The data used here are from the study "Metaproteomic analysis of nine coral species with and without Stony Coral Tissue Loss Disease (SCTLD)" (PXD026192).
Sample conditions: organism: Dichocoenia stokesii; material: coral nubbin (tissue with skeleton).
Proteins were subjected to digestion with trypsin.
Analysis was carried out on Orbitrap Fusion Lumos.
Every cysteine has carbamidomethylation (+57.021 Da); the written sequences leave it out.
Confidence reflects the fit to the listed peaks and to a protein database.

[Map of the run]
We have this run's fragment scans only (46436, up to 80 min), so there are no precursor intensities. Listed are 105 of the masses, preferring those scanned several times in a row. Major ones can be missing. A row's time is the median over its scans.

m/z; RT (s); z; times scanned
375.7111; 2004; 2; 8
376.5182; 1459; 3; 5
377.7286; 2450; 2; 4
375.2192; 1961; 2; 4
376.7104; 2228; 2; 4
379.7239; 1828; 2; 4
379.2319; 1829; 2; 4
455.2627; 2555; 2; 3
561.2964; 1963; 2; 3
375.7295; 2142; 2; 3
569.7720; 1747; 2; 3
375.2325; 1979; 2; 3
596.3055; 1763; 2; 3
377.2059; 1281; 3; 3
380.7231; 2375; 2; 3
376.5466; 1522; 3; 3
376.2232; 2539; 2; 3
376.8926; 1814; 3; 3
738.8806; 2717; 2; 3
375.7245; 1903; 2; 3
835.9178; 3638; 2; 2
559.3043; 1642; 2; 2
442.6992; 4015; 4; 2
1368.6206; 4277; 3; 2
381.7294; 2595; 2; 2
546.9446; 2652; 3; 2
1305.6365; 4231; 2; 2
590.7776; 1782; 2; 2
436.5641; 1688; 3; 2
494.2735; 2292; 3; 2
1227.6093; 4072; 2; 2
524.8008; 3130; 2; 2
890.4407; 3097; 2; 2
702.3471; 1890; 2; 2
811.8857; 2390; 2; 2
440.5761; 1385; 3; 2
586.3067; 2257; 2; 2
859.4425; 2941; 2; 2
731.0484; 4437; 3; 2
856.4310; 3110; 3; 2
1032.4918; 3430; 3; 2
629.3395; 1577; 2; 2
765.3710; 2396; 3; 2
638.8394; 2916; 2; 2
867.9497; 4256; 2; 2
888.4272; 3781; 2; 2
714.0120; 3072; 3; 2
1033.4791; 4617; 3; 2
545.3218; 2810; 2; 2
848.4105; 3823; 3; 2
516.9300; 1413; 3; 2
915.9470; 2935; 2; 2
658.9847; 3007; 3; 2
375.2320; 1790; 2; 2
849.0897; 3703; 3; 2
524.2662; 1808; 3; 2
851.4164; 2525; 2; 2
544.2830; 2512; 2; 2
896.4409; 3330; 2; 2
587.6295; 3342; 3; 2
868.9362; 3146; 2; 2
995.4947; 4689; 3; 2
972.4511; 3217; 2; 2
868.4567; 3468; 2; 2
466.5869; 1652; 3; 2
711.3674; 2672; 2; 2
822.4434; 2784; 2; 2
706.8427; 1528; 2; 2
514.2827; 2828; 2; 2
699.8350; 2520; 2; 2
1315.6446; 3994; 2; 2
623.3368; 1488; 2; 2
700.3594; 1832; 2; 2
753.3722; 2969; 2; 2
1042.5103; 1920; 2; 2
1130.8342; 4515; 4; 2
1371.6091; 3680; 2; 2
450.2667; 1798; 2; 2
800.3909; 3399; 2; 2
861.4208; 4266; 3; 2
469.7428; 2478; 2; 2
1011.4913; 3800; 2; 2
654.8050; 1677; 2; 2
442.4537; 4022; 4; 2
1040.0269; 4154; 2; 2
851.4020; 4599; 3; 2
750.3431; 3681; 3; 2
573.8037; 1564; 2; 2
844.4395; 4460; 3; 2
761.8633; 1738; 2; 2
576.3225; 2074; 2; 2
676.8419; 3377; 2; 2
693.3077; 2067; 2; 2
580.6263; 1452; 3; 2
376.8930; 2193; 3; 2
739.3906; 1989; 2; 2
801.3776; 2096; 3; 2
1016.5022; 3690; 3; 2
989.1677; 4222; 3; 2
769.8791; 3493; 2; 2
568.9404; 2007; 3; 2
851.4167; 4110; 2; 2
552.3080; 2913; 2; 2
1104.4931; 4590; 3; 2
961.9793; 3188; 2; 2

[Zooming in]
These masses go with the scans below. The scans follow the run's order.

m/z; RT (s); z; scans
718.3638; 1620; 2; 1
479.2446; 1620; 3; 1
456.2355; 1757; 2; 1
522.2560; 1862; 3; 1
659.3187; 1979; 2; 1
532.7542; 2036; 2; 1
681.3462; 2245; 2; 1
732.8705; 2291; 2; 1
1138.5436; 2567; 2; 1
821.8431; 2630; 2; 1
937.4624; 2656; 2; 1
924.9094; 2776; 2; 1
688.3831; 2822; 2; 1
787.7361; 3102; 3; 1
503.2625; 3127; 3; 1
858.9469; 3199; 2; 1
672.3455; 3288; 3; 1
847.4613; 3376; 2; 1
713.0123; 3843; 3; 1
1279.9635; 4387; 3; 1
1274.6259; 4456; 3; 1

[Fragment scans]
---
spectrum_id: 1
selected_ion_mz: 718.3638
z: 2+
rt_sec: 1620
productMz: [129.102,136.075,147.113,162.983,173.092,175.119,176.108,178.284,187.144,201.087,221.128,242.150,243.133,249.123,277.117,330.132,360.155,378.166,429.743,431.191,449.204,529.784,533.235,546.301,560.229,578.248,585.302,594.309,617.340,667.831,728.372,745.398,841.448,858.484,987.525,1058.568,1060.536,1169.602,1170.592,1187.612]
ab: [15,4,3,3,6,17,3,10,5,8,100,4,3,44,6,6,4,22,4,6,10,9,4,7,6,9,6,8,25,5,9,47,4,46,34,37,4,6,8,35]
Potential peptides:
* TFEAEIQANKER	99%
Fragment matches: 173.092 -> internal-EA-28, 175.119 -> y1, 201.087 -> internal-EA, 221.128 -> a2, 242.150 -> internal-IQ, 243.133 -> internal-EI, 249.123 -> b2, 277.117 -> internal-FE, 330.132 -> internal-EAE, 360.155 -> b3-18, 378.166 -> b3, 429.743 -> y7(2+), 431.191 -> b4-18, 449.204 -> b4, 529.784 -> y9(2+), 546.301 -> y4, 560.229 -> b5-18, 578.248 -> b5, 585.302 -> y10-18(2+), 594.309 -> y10(2+), 617.340 -> y5, 667.831 -> y11(2+), 728.372 -> y6-17, 745.398 -> y6, 841.448 -> y7-17, 858.484 -> y7, 987.525 -> y8, 1058.568 -> y9, 1169.602 -> y10-18, 1170.592 -> y10-17, 1187.612 -> y10

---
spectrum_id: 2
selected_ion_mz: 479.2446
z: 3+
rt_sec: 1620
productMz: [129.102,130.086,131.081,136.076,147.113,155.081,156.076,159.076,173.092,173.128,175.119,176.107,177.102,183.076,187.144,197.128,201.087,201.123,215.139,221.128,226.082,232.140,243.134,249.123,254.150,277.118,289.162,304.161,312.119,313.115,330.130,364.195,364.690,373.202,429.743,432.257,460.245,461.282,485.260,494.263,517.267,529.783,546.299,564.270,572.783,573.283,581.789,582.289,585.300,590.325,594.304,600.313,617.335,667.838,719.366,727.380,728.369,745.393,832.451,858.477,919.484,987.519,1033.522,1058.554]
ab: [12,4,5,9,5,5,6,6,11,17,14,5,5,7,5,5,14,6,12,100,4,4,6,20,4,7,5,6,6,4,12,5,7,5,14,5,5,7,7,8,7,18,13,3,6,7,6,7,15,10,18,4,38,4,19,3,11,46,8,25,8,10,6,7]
Same neutral mass as scan 1, in a different charge state and at about the same time. Shared peaks include scan 1's y6, y7, y7(2+), y8, y9, y9(2+), y10(2+) and y11(2+).
Potential peptides:
* TFEAEIQANKER	99%
Fragment matches: 173.092 -> internal-EA-28, 175.119 -> y1, 183.076 -> internal-EA-18, 201.087 -> internal-EA, 215.139 -> internal-EI-28, 221.128 -> a2, 243.134 -> internal-EI, 249.123 -> b2, 277.118 -> internal-FE, 304.161 -> y2, 312.119 -> internal-EAE-18, 330.130 -> internal-EAE, 364.195 -> y6-18(2+), 364.690 -> y6-17(2+), 373.202 -> y6(2+), 429.743 -> y7(2+), 432.257 -> y3, 485.260 -> y8-18(2+), 494.263 -> y8(2+), 529.783 -> y9(2+), 546.299 -> y4, 585.300 -> y10-18(2+), 594.304 -> y10(2+), 600.313 -> y5-17, 617.335 -> y5, 667.838 -> y11(2+), 727.380 -> y6-18, 728.369 -> y6-17, 745.393 -> y6, 858.477 -> y7, 987.519 -> y8, 1058.554 -> y9
Probably co-isolated: ASLENSLEETKGR, 3+, precursor 478.58. Ions: 159.076 -> b2, 232.140 -> y2, 461.282 -> y4, 590.325 -> y5, 719.366 -> y6, 832.451 -> y7, 919.484 -> y8, 1033.522 -> y9

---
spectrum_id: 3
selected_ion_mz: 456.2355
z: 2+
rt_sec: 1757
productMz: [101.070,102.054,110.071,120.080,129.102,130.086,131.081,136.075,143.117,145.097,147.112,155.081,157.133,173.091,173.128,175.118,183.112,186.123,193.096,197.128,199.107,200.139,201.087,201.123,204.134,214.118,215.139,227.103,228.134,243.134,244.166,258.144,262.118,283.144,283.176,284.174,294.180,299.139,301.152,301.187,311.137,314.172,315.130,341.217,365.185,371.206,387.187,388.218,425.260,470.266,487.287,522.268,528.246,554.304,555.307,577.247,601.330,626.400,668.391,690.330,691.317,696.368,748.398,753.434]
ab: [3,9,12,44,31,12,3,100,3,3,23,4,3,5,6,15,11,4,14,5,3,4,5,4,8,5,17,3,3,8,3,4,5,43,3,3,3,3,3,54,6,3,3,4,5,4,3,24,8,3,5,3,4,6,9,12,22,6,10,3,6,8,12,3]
Potential peptides:
* YFNVSPGK	99%
Fragment matches: 120.080 -> imm(F), 129.102 -> y1-18, 130.086 -> y1-17, 136.075 -> imm(Y), 147.112 -> y1, 155.081 -> internal-PG, 186.123 -> y2-18, 204.134 -> y2, 214.118 -> internal-NV, 262.118 -> internal-FN, 283.144 -> a2, 283.176 -> y3-18, 301.152 -> internal-NVS, 301.187 -> y3, 311.137 -> b2, 388.218 -> y4, 487.287 -> y5, 601.330 -> y6, 690.330 -> b6-18, 748.398 -> y7

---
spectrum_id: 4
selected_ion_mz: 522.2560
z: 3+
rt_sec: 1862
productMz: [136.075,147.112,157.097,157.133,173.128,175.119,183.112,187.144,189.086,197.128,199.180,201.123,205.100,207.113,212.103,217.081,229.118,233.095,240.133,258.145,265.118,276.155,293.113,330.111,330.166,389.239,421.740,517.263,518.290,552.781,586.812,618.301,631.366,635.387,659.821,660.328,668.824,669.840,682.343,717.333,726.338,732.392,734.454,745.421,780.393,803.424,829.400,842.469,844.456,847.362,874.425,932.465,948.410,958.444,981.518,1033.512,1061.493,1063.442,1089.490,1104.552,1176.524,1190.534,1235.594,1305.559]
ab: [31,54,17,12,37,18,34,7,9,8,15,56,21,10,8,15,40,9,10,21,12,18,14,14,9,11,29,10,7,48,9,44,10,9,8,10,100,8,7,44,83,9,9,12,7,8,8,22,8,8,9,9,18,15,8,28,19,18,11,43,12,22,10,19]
Potential peptides:
* IDTMEETGEWIIK	50%
Fragment matches: 147.112 -> y1, 187.144 -> y3(2+), 189.086 -> internal-DT-28, 201.123 -> a2, 205.100 -> internal-TM-28, 217.081 -> internal-DT, 229.118 -> b2, 233.095 -> internal-TM, 330.166 -> b3, 552.781 -> y9(2+), 618.301 -> y10(2+), 659.821 -> y11-18(2+), 660.328 -> y11-18(2+)+i, 668.824 -> y11(2+), 717.333 -> y12-18(2+), 726.338 -> y12(2+), 745.421 -> y6, 1104.552 -> y9, 1235.594 -> y10, 1305.559 -> b11

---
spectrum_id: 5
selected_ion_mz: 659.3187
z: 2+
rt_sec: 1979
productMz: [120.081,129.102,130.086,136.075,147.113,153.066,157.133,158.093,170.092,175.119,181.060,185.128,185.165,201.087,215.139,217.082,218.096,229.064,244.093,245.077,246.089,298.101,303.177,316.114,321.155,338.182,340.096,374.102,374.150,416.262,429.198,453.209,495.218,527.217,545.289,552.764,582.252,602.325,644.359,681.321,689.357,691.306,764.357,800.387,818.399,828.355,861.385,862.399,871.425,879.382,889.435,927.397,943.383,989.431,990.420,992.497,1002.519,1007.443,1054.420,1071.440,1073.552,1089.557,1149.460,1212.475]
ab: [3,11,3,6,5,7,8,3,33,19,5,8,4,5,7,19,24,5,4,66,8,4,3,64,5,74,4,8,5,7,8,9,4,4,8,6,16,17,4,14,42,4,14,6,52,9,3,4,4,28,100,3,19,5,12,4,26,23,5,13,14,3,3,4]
Potential peptides: no peptide assigned

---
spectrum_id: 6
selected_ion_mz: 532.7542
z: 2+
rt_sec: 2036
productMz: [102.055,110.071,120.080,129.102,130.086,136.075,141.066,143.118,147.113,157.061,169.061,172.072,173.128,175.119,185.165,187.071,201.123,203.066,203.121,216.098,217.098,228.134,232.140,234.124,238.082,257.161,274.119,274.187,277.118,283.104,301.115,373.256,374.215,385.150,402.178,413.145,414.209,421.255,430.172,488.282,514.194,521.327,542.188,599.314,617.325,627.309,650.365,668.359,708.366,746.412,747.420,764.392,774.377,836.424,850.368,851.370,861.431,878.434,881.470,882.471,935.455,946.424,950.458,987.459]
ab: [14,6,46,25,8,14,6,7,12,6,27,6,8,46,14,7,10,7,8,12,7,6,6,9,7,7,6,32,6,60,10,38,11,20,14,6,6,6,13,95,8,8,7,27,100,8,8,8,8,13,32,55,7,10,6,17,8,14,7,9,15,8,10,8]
Potential peptides:
* EGNFEDVVR	99%
Fragment matches: 102.055 -> a1, 120.080 -> imm(F), 169.061 -> b2-18, 172.072 -> internal-GN, 175.119 -> y1, 187.071 -> b2, 257.161 -> y2-17, 274.187 -> y2, 277.118 -> internal-FE, 283.104 -> b3-18, 301.115 -> b3, 373.256 -> y3, 430.172 -> b4-18, 488.282 -> y4, 599.314 -> y5-18, 617.325 -> y5, 764.392 -> y6, 878.434 -> y7, 935.455 -> y8

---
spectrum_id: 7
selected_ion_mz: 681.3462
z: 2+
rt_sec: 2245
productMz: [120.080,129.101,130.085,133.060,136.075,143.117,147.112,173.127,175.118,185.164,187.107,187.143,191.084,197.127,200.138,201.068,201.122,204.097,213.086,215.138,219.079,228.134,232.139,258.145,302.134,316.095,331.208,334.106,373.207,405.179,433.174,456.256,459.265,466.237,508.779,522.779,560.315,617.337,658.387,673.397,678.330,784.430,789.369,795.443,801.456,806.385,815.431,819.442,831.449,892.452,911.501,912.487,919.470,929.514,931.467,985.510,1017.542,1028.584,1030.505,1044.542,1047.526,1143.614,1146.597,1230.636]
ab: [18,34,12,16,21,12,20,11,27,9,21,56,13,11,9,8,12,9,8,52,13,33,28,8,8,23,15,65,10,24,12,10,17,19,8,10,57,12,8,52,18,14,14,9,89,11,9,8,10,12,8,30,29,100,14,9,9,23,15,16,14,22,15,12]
Potential peptides:
* MSDVQQLTQVGR	99%
Fragment matches: 175.118 -> y1, 187.143 -> internal-LT-28, 191.084 -> a2, 197.127 -> internal-LT-18, 200.138 -> internal-VQ-28, 201.068 -> b2-18, 215.138 -> internal-LT, 219.079 -> b2, 228.134 -> internal-VQ, 232.139 -> y2, 302.134 -> internal-SDV, 316.095 -> b3-18, 331.208 -> y3, 334.106 -> b3, 405.179 -> a4, 433.174 -> b4, 456.256 -> y8-18(2+), 459.265 -> y4, 560.315 -> y5, 673.397 -> y6, 784.430 -> y7-17, 801.456 -> y7, 911.501 -> y8-18, 912.487 -> y8-17, 929.514 -> y8, 1028.584 -> y9, 1143.614 -> y10, 1230.636 -> y11

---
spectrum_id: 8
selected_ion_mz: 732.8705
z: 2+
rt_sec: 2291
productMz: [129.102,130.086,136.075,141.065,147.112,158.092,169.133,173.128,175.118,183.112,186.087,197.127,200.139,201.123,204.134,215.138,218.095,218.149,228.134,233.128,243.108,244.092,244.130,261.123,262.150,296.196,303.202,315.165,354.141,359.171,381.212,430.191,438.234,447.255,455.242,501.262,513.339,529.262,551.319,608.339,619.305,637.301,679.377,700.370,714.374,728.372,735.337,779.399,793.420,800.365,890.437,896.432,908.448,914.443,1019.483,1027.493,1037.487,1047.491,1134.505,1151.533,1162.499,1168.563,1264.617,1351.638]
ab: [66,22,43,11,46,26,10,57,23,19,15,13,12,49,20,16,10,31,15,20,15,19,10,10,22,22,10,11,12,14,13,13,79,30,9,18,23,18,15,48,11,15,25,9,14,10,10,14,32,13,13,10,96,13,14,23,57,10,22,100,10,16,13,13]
Potential peptides:
* LSINEDNAGIGYAK	99%
Fragment matches: 129.102 -> y1-18, 130.086 -> y1-17, 136.075 -> imm(Y), 147.112 -> y1, 158.092 -> internal-NA-28, 173.128 -> a2, 183.112 -> b2-18, 186.087 -> internal-NA, 200.139 -> y2-18, 201.123 -> b2, 218.149 -> y2, 228.134 -> internal-IN, 243.108 -> internal-NAG, 244.092 -> internal-NE, 296.196 -> b3-18, 315.165 -> internal-SIN, 381.212 -> y3, 438.234 -> y4, 551.319 -> y5, 608.339 -> y6, 679.377 -> y7, 793.420 -> y8, 890.437 -> y9-18, 908.448 -> y9, 1019.483 -> y10-18, 1027.493 -> b10, 1037.487 -> y10, 1134.505 -> y11-17, 1151.533 -> y11, 1264.617 -> y12, 1351.638 -> y13

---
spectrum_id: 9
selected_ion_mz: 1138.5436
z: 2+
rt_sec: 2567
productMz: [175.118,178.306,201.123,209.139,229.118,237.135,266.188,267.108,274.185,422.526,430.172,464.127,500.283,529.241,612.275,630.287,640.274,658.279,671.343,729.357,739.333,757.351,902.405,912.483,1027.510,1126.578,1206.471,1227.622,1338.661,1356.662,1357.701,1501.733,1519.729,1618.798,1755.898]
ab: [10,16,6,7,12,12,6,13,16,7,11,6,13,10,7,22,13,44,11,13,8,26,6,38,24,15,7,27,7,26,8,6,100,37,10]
Potential peptides:
* EVYEHVYETVDIQGNPEVR	99%
Fragment matches: 175.118 -> y1, 201.123 -> a2, 209.139 -> internal-HV-28, 229.118 -> b2, 237.135 -> internal-HV, 267.108 -> internal-EH, 274.185 -> y2, 430.172 -> internal-YEH, 500.283 -> y4, 529.241 -> internal-VYEH, 630.287 -> a5, 640.274 -> b5-18, 658.279 -> b5, 671.343 -> y6, 729.357 -> a6, 739.333 -> b12(2+), 757.351 -> b6, 902.405 -> b7-18, 912.483 -> y8, 1027.510 -> y9, 1126.578 -> y10, 1227.622 -> y11, 1338.661 -> y12-18, 1356.662 -> y12, 1501.733 -> y13-18, 1519.729 -> y13, 1618.798 -> y14

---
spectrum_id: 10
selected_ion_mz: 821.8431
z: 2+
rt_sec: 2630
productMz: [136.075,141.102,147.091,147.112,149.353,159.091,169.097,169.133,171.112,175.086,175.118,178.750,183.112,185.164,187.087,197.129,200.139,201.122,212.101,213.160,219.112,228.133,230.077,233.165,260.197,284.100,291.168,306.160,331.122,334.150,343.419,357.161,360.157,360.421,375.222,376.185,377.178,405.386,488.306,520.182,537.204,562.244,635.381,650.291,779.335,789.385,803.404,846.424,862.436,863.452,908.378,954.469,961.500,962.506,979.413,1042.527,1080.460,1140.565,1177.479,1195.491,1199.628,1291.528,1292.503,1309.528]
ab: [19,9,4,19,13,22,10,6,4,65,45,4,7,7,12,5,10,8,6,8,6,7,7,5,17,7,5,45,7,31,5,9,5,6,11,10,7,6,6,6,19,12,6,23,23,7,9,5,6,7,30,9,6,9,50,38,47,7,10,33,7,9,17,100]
Potential peptides:
* FWNDTAEELCSDR	99%
Fragment matches: 159.091 -> imm(W), 175.118 -> y1, 230.077 -> internal-ND, 306.160 -> a2, 331.122 -> internal-NDT, 334.150 -> b2, 377.178 -> y3, 520.182 -> y4-17, 537.204 -> y4, 650.291 -> y5, 779.335 -> y6, 908.378 -> y7, 979.413 -> y8, 1080.460 -> y9, 1177.479 -> y10-18, 1195.491 -> y10, 1291.528 -> y11-18, 1292.503 -> y11-17, 1309.528 -> y11

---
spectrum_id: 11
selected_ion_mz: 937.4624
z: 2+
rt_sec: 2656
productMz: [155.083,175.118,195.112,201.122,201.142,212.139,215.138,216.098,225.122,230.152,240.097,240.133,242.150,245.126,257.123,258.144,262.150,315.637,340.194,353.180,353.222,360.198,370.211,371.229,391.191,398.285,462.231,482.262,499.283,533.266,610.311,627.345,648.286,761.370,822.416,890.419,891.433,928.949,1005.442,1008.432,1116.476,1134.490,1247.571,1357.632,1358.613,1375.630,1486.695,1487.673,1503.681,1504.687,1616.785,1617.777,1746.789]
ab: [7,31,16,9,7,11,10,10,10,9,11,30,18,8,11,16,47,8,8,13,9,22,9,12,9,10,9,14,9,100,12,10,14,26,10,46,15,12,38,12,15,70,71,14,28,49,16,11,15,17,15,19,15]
Potential peptides:
* KELQQIEDELDAAESR	99%
Fragment matches: 175.118 -> y1, 230.152 -> a2, 240.133 -> b2-18, 242.150 -> internal-LQ, 245.126 -> y2-17, 257.123 -> internal-QQ, 258.144 -> b2, 262.150 -> y2, 353.222 -> b3-18, 371.229 -> b3, 391.191 -> y3, 462.231 -> y4, 482.262 -> b4-17, 499.283 -> b4, 533.266 -> y5, 610.311 -> b5-17, 627.345 -> b5, 648.286 -> y6, 761.370 -> y7, 890.419 -> y8, 928.949 -> precursor-17(2+), 1005.442 -> y9, 1116.476 -> y10-18, 1134.490 -> y10, 1247.571 -> y11, 1357.632 -> y12-18, 1358.613 -> y12-17, 1375.630 -> y12, 1503.681 -> y13, 1504.687 -> y13+i, 1616.785 -> y14, 1617.777 -> y14+i

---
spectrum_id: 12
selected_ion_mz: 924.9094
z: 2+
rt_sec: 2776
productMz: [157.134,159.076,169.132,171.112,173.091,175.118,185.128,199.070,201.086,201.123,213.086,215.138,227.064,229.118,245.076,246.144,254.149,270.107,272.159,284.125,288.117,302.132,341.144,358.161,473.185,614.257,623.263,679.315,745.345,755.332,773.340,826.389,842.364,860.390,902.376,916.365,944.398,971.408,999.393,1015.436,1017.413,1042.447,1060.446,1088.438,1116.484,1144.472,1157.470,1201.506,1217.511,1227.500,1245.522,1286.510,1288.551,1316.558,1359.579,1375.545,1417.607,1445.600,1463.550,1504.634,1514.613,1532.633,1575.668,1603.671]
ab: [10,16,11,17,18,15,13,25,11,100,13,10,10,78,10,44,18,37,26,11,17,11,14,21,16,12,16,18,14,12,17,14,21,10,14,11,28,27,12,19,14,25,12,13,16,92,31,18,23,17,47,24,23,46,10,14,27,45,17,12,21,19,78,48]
Potential peptides:
* DLEDAEDRAETAESALN	99%
Fragment matches: 157.134 -> internal-AL-28, 159.076 -> internal-SA, 173.091 -> internal-TA, 185.128 -> internal-AL, 201.086 -> internal-AE, 201.123 -> a2, 229.118 -> b2, 245.076 -> internal-ED, 246.144 -> y2, 254.149 -> internal-SAL-18, 270.107 -> internal-AES-18, 272.159 -> internal-SAL, 284.125 -> internal-AET-18, 288.117 -> internal-AES, 302.132 -> internal-AET, 358.161 -> b3, 473.185 -> b4, 614.257 -> b11-18(2+), 623.263 -> b11(2+), 944.398 -> b8, 1015.436 -> b9, 1116.484 -> a10, 1144.472 -> b10, 1227.500 -> b11-18, 1245.522 -> b11, 1288.551 -> y12-17, 1316.558 -> b12, 1417.607 -> a13, 1445.600 -> b13, 1504.634 -> a14, 1514.613 -> b14-18, 1532.633 -> b14, 1575.668 -> a15, 1603.671 -> b15

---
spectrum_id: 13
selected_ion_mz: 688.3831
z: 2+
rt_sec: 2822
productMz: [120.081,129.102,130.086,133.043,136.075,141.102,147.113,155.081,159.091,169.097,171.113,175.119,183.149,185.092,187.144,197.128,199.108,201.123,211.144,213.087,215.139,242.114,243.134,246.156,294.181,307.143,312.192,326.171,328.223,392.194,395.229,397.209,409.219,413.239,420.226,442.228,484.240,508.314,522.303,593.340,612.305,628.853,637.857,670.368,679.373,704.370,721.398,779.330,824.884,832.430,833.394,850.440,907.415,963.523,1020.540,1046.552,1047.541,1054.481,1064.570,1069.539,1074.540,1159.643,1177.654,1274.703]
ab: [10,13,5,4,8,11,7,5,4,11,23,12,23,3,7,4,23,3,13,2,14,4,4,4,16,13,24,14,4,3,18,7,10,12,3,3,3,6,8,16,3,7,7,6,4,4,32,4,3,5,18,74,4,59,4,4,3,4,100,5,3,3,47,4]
Potential peptides:
* TPLTIEQAIYAR	99%
Fragment matches: 136.075 -> imm(Y), 171.113 -> a2, 175.119 -> y1, 183.149 -> internal-PL-28, 187.144 -> internal-LT-28, 197.128 -> internal-LT-18, 199.108 -> b2, 211.144 -> internal-PL, 215.139 -> internal-LT, 243.134 -> internal-IE, 246.156 -> y2, 294.181 -> b3-18, 312.192 -> b3, 328.223 -> internal-LTI, 392.194 -> y3-17, 395.229 -> b4-18, 409.219 -> y3, 413.239 -> b4, 442.228 -> internal-IEQA, 508.314 -> b5-18, 522.303 -> y4, 593.340 -> y5, 628.853 -> y11-18(2+), 637.857 -> y11(2+), 679.373 -> precursor-18(2+), 704.370 -> y6-17, 721.398 -> y6, 832.430 -> y7-18, 850.440 -> y7, 963.523 -> y8, 1046.552 -> y9-18, 1047.541 -> y9-17, 1064.570 -> y9, 1159.643 -> y10-18, 1177.654 -> y10, 1274.703 -> y11

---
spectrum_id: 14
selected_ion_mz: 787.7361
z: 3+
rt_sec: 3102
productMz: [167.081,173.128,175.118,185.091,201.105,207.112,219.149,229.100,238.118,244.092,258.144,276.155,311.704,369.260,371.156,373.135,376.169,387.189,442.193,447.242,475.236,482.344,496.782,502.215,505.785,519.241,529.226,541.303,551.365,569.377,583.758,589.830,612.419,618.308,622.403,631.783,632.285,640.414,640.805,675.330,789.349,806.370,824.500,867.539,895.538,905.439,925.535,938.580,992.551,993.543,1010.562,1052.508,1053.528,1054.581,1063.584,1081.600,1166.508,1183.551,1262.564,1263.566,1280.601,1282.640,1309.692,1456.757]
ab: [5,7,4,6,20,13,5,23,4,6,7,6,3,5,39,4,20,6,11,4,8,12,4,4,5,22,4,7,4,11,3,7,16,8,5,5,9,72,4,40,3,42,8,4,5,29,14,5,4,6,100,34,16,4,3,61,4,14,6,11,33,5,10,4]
Potential peptides: unidentified

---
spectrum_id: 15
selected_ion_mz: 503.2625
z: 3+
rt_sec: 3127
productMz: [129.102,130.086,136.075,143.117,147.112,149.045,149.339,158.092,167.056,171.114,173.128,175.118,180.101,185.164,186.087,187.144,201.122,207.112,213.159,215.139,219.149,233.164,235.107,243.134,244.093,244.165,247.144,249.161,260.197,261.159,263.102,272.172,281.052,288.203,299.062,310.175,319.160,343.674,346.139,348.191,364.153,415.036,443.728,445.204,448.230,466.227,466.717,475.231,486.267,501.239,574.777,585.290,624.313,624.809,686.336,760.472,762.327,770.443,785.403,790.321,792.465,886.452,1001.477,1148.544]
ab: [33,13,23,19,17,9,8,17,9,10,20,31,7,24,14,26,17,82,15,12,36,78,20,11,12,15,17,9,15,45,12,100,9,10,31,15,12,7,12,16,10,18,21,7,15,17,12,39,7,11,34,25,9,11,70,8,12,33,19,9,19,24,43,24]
Potential peptides:
* LFVFDTVTHSWR	99%
Fragment matches: 158.092 -> y1-17, 175.118 -> y1, 233.164 -> a2, 261.159 -> b2, 343.674 -> y5(2+), 443.728 -> y7(2+), 448.230 -> y3, 501.239 -> y8(2+), 574.777 -> y9(2+), 585.290 -> y4, 624.313 -> y10(2+), 624.809 -> y10(2+)+i, 686.336 -> y5, 785.403 -> y6, 886.452 -> y7, 1001.477 -> y8, 1148.544 -> y9

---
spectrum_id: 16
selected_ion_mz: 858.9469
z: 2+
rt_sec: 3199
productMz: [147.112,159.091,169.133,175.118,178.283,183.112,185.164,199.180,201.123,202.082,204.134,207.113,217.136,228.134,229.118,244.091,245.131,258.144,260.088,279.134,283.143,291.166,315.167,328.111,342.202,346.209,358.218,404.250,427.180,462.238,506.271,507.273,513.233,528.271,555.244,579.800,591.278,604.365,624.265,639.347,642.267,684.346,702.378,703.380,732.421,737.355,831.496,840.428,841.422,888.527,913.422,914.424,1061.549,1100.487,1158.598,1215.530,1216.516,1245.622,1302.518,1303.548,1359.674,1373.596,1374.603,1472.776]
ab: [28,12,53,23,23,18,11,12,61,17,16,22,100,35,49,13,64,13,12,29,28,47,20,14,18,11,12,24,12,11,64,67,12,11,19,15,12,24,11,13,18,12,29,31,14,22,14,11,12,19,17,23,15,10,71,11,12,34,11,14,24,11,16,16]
Potential peptides:
* IMLNSPDDVQSIISGK	99%
Fragment matches: 147.112 -> y1, 204.134 -> y2, 217.136 -> a2, 245.131 -> b2, 258.144 -> internal-ISG, 291.166 -> y3, 315.167 -> internal-LNS, 328.111 -> internal-PDD, 358.218 -> b3, 404.250 -> y4, 427.180 -> internal-PDDV, 555.244 -> internal-PDDVQ, 579.800 -> y11(2+), 604.365 -> y6, 732.421 -> y7, 831.496 -> y8, 1061.549 -> y10, 1158.598 -> y11, 1245.622 -> y12, 1359.674 -> y13, 1472.776 -> y14

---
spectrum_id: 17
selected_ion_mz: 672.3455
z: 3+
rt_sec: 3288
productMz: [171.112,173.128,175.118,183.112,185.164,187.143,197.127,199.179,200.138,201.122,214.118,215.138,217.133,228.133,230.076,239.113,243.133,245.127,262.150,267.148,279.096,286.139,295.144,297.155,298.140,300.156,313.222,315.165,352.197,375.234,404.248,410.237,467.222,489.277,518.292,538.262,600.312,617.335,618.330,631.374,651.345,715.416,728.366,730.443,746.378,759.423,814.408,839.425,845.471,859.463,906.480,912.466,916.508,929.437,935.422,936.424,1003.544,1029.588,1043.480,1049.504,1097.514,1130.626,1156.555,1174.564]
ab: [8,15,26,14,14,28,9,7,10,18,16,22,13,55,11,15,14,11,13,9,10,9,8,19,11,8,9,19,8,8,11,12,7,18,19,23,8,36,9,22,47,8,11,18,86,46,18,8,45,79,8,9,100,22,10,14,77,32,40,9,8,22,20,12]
Potential peptides:
* THLDALYDNLLEQNLSR	99%
Fragment matches: 175.118 -> y1, 239.113 -> b2, 245.127 -> y2-17, 262.150 -> y2, 297.155 -> internal-NLS-18, 300.156 -> internal-LDA, 315.165 -> internal-NLS, 352.197 -> b3, 375.234 -> y3, 467.222 -> b4, 489.277 -> y4, 538.262 -> b5, 600.312 -> y5-17, 617.335 -> y5, 651.345 -> b6, 728.366 -> y6-18, 746.378 -> y6, 814.408 -> b7, 859.463 -> y7, 929.437 -> b8, 1043.480 -> b9, 1156.555 -> b10

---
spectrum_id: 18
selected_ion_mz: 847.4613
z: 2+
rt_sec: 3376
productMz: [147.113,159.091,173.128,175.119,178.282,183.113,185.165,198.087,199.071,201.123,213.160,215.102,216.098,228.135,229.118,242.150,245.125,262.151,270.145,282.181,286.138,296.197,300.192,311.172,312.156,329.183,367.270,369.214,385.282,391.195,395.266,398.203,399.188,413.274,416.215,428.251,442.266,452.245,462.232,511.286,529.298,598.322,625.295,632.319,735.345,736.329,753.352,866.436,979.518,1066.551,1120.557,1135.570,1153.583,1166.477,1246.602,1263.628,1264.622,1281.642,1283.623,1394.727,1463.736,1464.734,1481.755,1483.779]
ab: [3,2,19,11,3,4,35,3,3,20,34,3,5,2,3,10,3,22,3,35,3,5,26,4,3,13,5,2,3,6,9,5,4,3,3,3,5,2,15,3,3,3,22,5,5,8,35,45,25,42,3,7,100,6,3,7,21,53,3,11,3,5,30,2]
Potential peptides: unidentified

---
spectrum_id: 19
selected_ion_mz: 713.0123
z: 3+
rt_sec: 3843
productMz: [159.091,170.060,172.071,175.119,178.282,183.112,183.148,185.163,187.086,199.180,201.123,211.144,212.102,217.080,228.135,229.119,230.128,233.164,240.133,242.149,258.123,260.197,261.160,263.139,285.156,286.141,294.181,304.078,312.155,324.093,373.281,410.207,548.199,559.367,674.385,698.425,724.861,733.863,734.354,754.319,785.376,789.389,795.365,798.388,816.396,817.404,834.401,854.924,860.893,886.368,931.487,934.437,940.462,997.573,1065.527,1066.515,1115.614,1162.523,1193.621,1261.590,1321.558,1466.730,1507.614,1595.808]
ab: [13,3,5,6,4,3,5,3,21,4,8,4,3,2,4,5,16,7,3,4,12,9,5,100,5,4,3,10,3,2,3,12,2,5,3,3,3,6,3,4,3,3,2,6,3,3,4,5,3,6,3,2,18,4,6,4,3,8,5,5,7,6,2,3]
Potential peptides:
* AWGNLEGSEKDFEDWLLK	98%
Fragment matches: 159.091 -> imm(W), 230.128 -> a2, 258.123 -> b2, 260.197 -> y2, 285.156 -> internal-GNL, 373.281 -> y3, 559.367 -> y4, 674.385 -> y5, 724.861 -> y12-18(2+), 733.863 -> y12(2+), 789.389 -> y13-18(2+), 798.388 -> y13(2+), 854.924 -> y14(2+), 940.462 -> y16(2+), 1065.527 -> y8, 1193.621 -> y9, 1466.730 -> y12

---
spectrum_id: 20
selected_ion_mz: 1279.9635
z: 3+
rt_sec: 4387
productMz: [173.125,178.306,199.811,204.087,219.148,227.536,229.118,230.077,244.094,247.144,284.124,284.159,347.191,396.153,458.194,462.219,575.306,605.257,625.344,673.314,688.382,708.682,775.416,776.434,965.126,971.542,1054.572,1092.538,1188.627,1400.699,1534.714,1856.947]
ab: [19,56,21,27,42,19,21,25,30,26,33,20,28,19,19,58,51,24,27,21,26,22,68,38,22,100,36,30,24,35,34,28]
Potential peptides:
* FVIDLDNFQIWLNNTQNEVASEEM[+15.9949]PVSLIDAEK	90%
Fragment matches: 219.148 -> a2, 229.118 -> internal-ID, 230.077 -> internal-DN, 244.094 -> internal-NE, 247.144 -> b2, 284.159 -> internal-PVS, 347.191 -> y3, 462.219 -> y4, 575.306 -> y5, 688.382 -> y6, 775.416 -> y7, 971.542 -> y9, 1054.572 -> y10-64, 1092.538 -> b9, 1534.714 -> y14

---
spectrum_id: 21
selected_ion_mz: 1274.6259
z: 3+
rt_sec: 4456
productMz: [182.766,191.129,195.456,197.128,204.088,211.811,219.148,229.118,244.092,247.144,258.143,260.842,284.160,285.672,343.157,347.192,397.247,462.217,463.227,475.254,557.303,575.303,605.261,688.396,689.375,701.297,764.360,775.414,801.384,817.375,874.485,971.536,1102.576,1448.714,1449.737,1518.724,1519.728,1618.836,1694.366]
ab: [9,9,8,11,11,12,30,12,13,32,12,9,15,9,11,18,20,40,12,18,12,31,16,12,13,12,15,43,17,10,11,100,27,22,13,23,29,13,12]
Relative to scan 20, the neutral mass is about 16.01 Da lighter. The peaks in common include scan 20's b2, y3, y4, y5, y6, y7 and y9. Shifted by that mass: that scan's y14 to 1518.724.
Potential peptides:
* FVIDLDNFQIWLNNTQNEVASEEMPVSLIDAEK	90%
Fragment matches: 197.128 -> internal-PV, 219.148 -> a2, 229.118 -> internal-ID, 244.092 -> internal-NE, 247.144 -> b2, 258.143 -> y2-18, 284.160 -> internal-PVS, 343.157 -> internal-LDN, 347.192 -> y3, 462.217 -> y4, 475.254 -> b4, 575.303 -> y5, 688.396 -> y6, 775.414 -> y7, 874.485 -> y8, 971.536 -> y9, 1102.576 -> y10, 1518.724 -> y14, 1519.728 -> y14+i, 1618.836 -> b13

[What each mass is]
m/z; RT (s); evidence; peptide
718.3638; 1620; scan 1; TFEAEIQANKER
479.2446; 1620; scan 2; TFEAEIQANKER
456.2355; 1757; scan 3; YFNVSPGK
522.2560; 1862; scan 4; IDTMEETGEWIIK (uncertain)
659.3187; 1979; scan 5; unknown
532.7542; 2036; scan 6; EGNFEDVVR
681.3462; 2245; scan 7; MSDVQQLTQVGR
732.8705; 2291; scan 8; LSINEDNAGIGYAK
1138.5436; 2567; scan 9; EVYEHVYETVDIQGNPEVR
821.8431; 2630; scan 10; FWNDTAEELCSDR
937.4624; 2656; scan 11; KELQQIEDELDAAESR
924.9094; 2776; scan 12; DLEDAEDRAETAESALN
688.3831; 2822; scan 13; TPLTIEQAIYAR
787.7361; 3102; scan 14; unknown
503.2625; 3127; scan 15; LFVFDTVTHSWR
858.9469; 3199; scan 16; IMLNSPDDVQSIISGK
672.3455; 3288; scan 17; THLDALYDNLLEQNLSR
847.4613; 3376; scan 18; unknown
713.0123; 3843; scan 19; AWGNLEGSEKDFEDWLLK
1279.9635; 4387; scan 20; FVIDLDNFQIWLNNTQNEVASEEM[+15.9949]PVSLIDAEK
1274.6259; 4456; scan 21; FVIDLDNFQIWLNNTQNEVASEEMPVSLIDAEK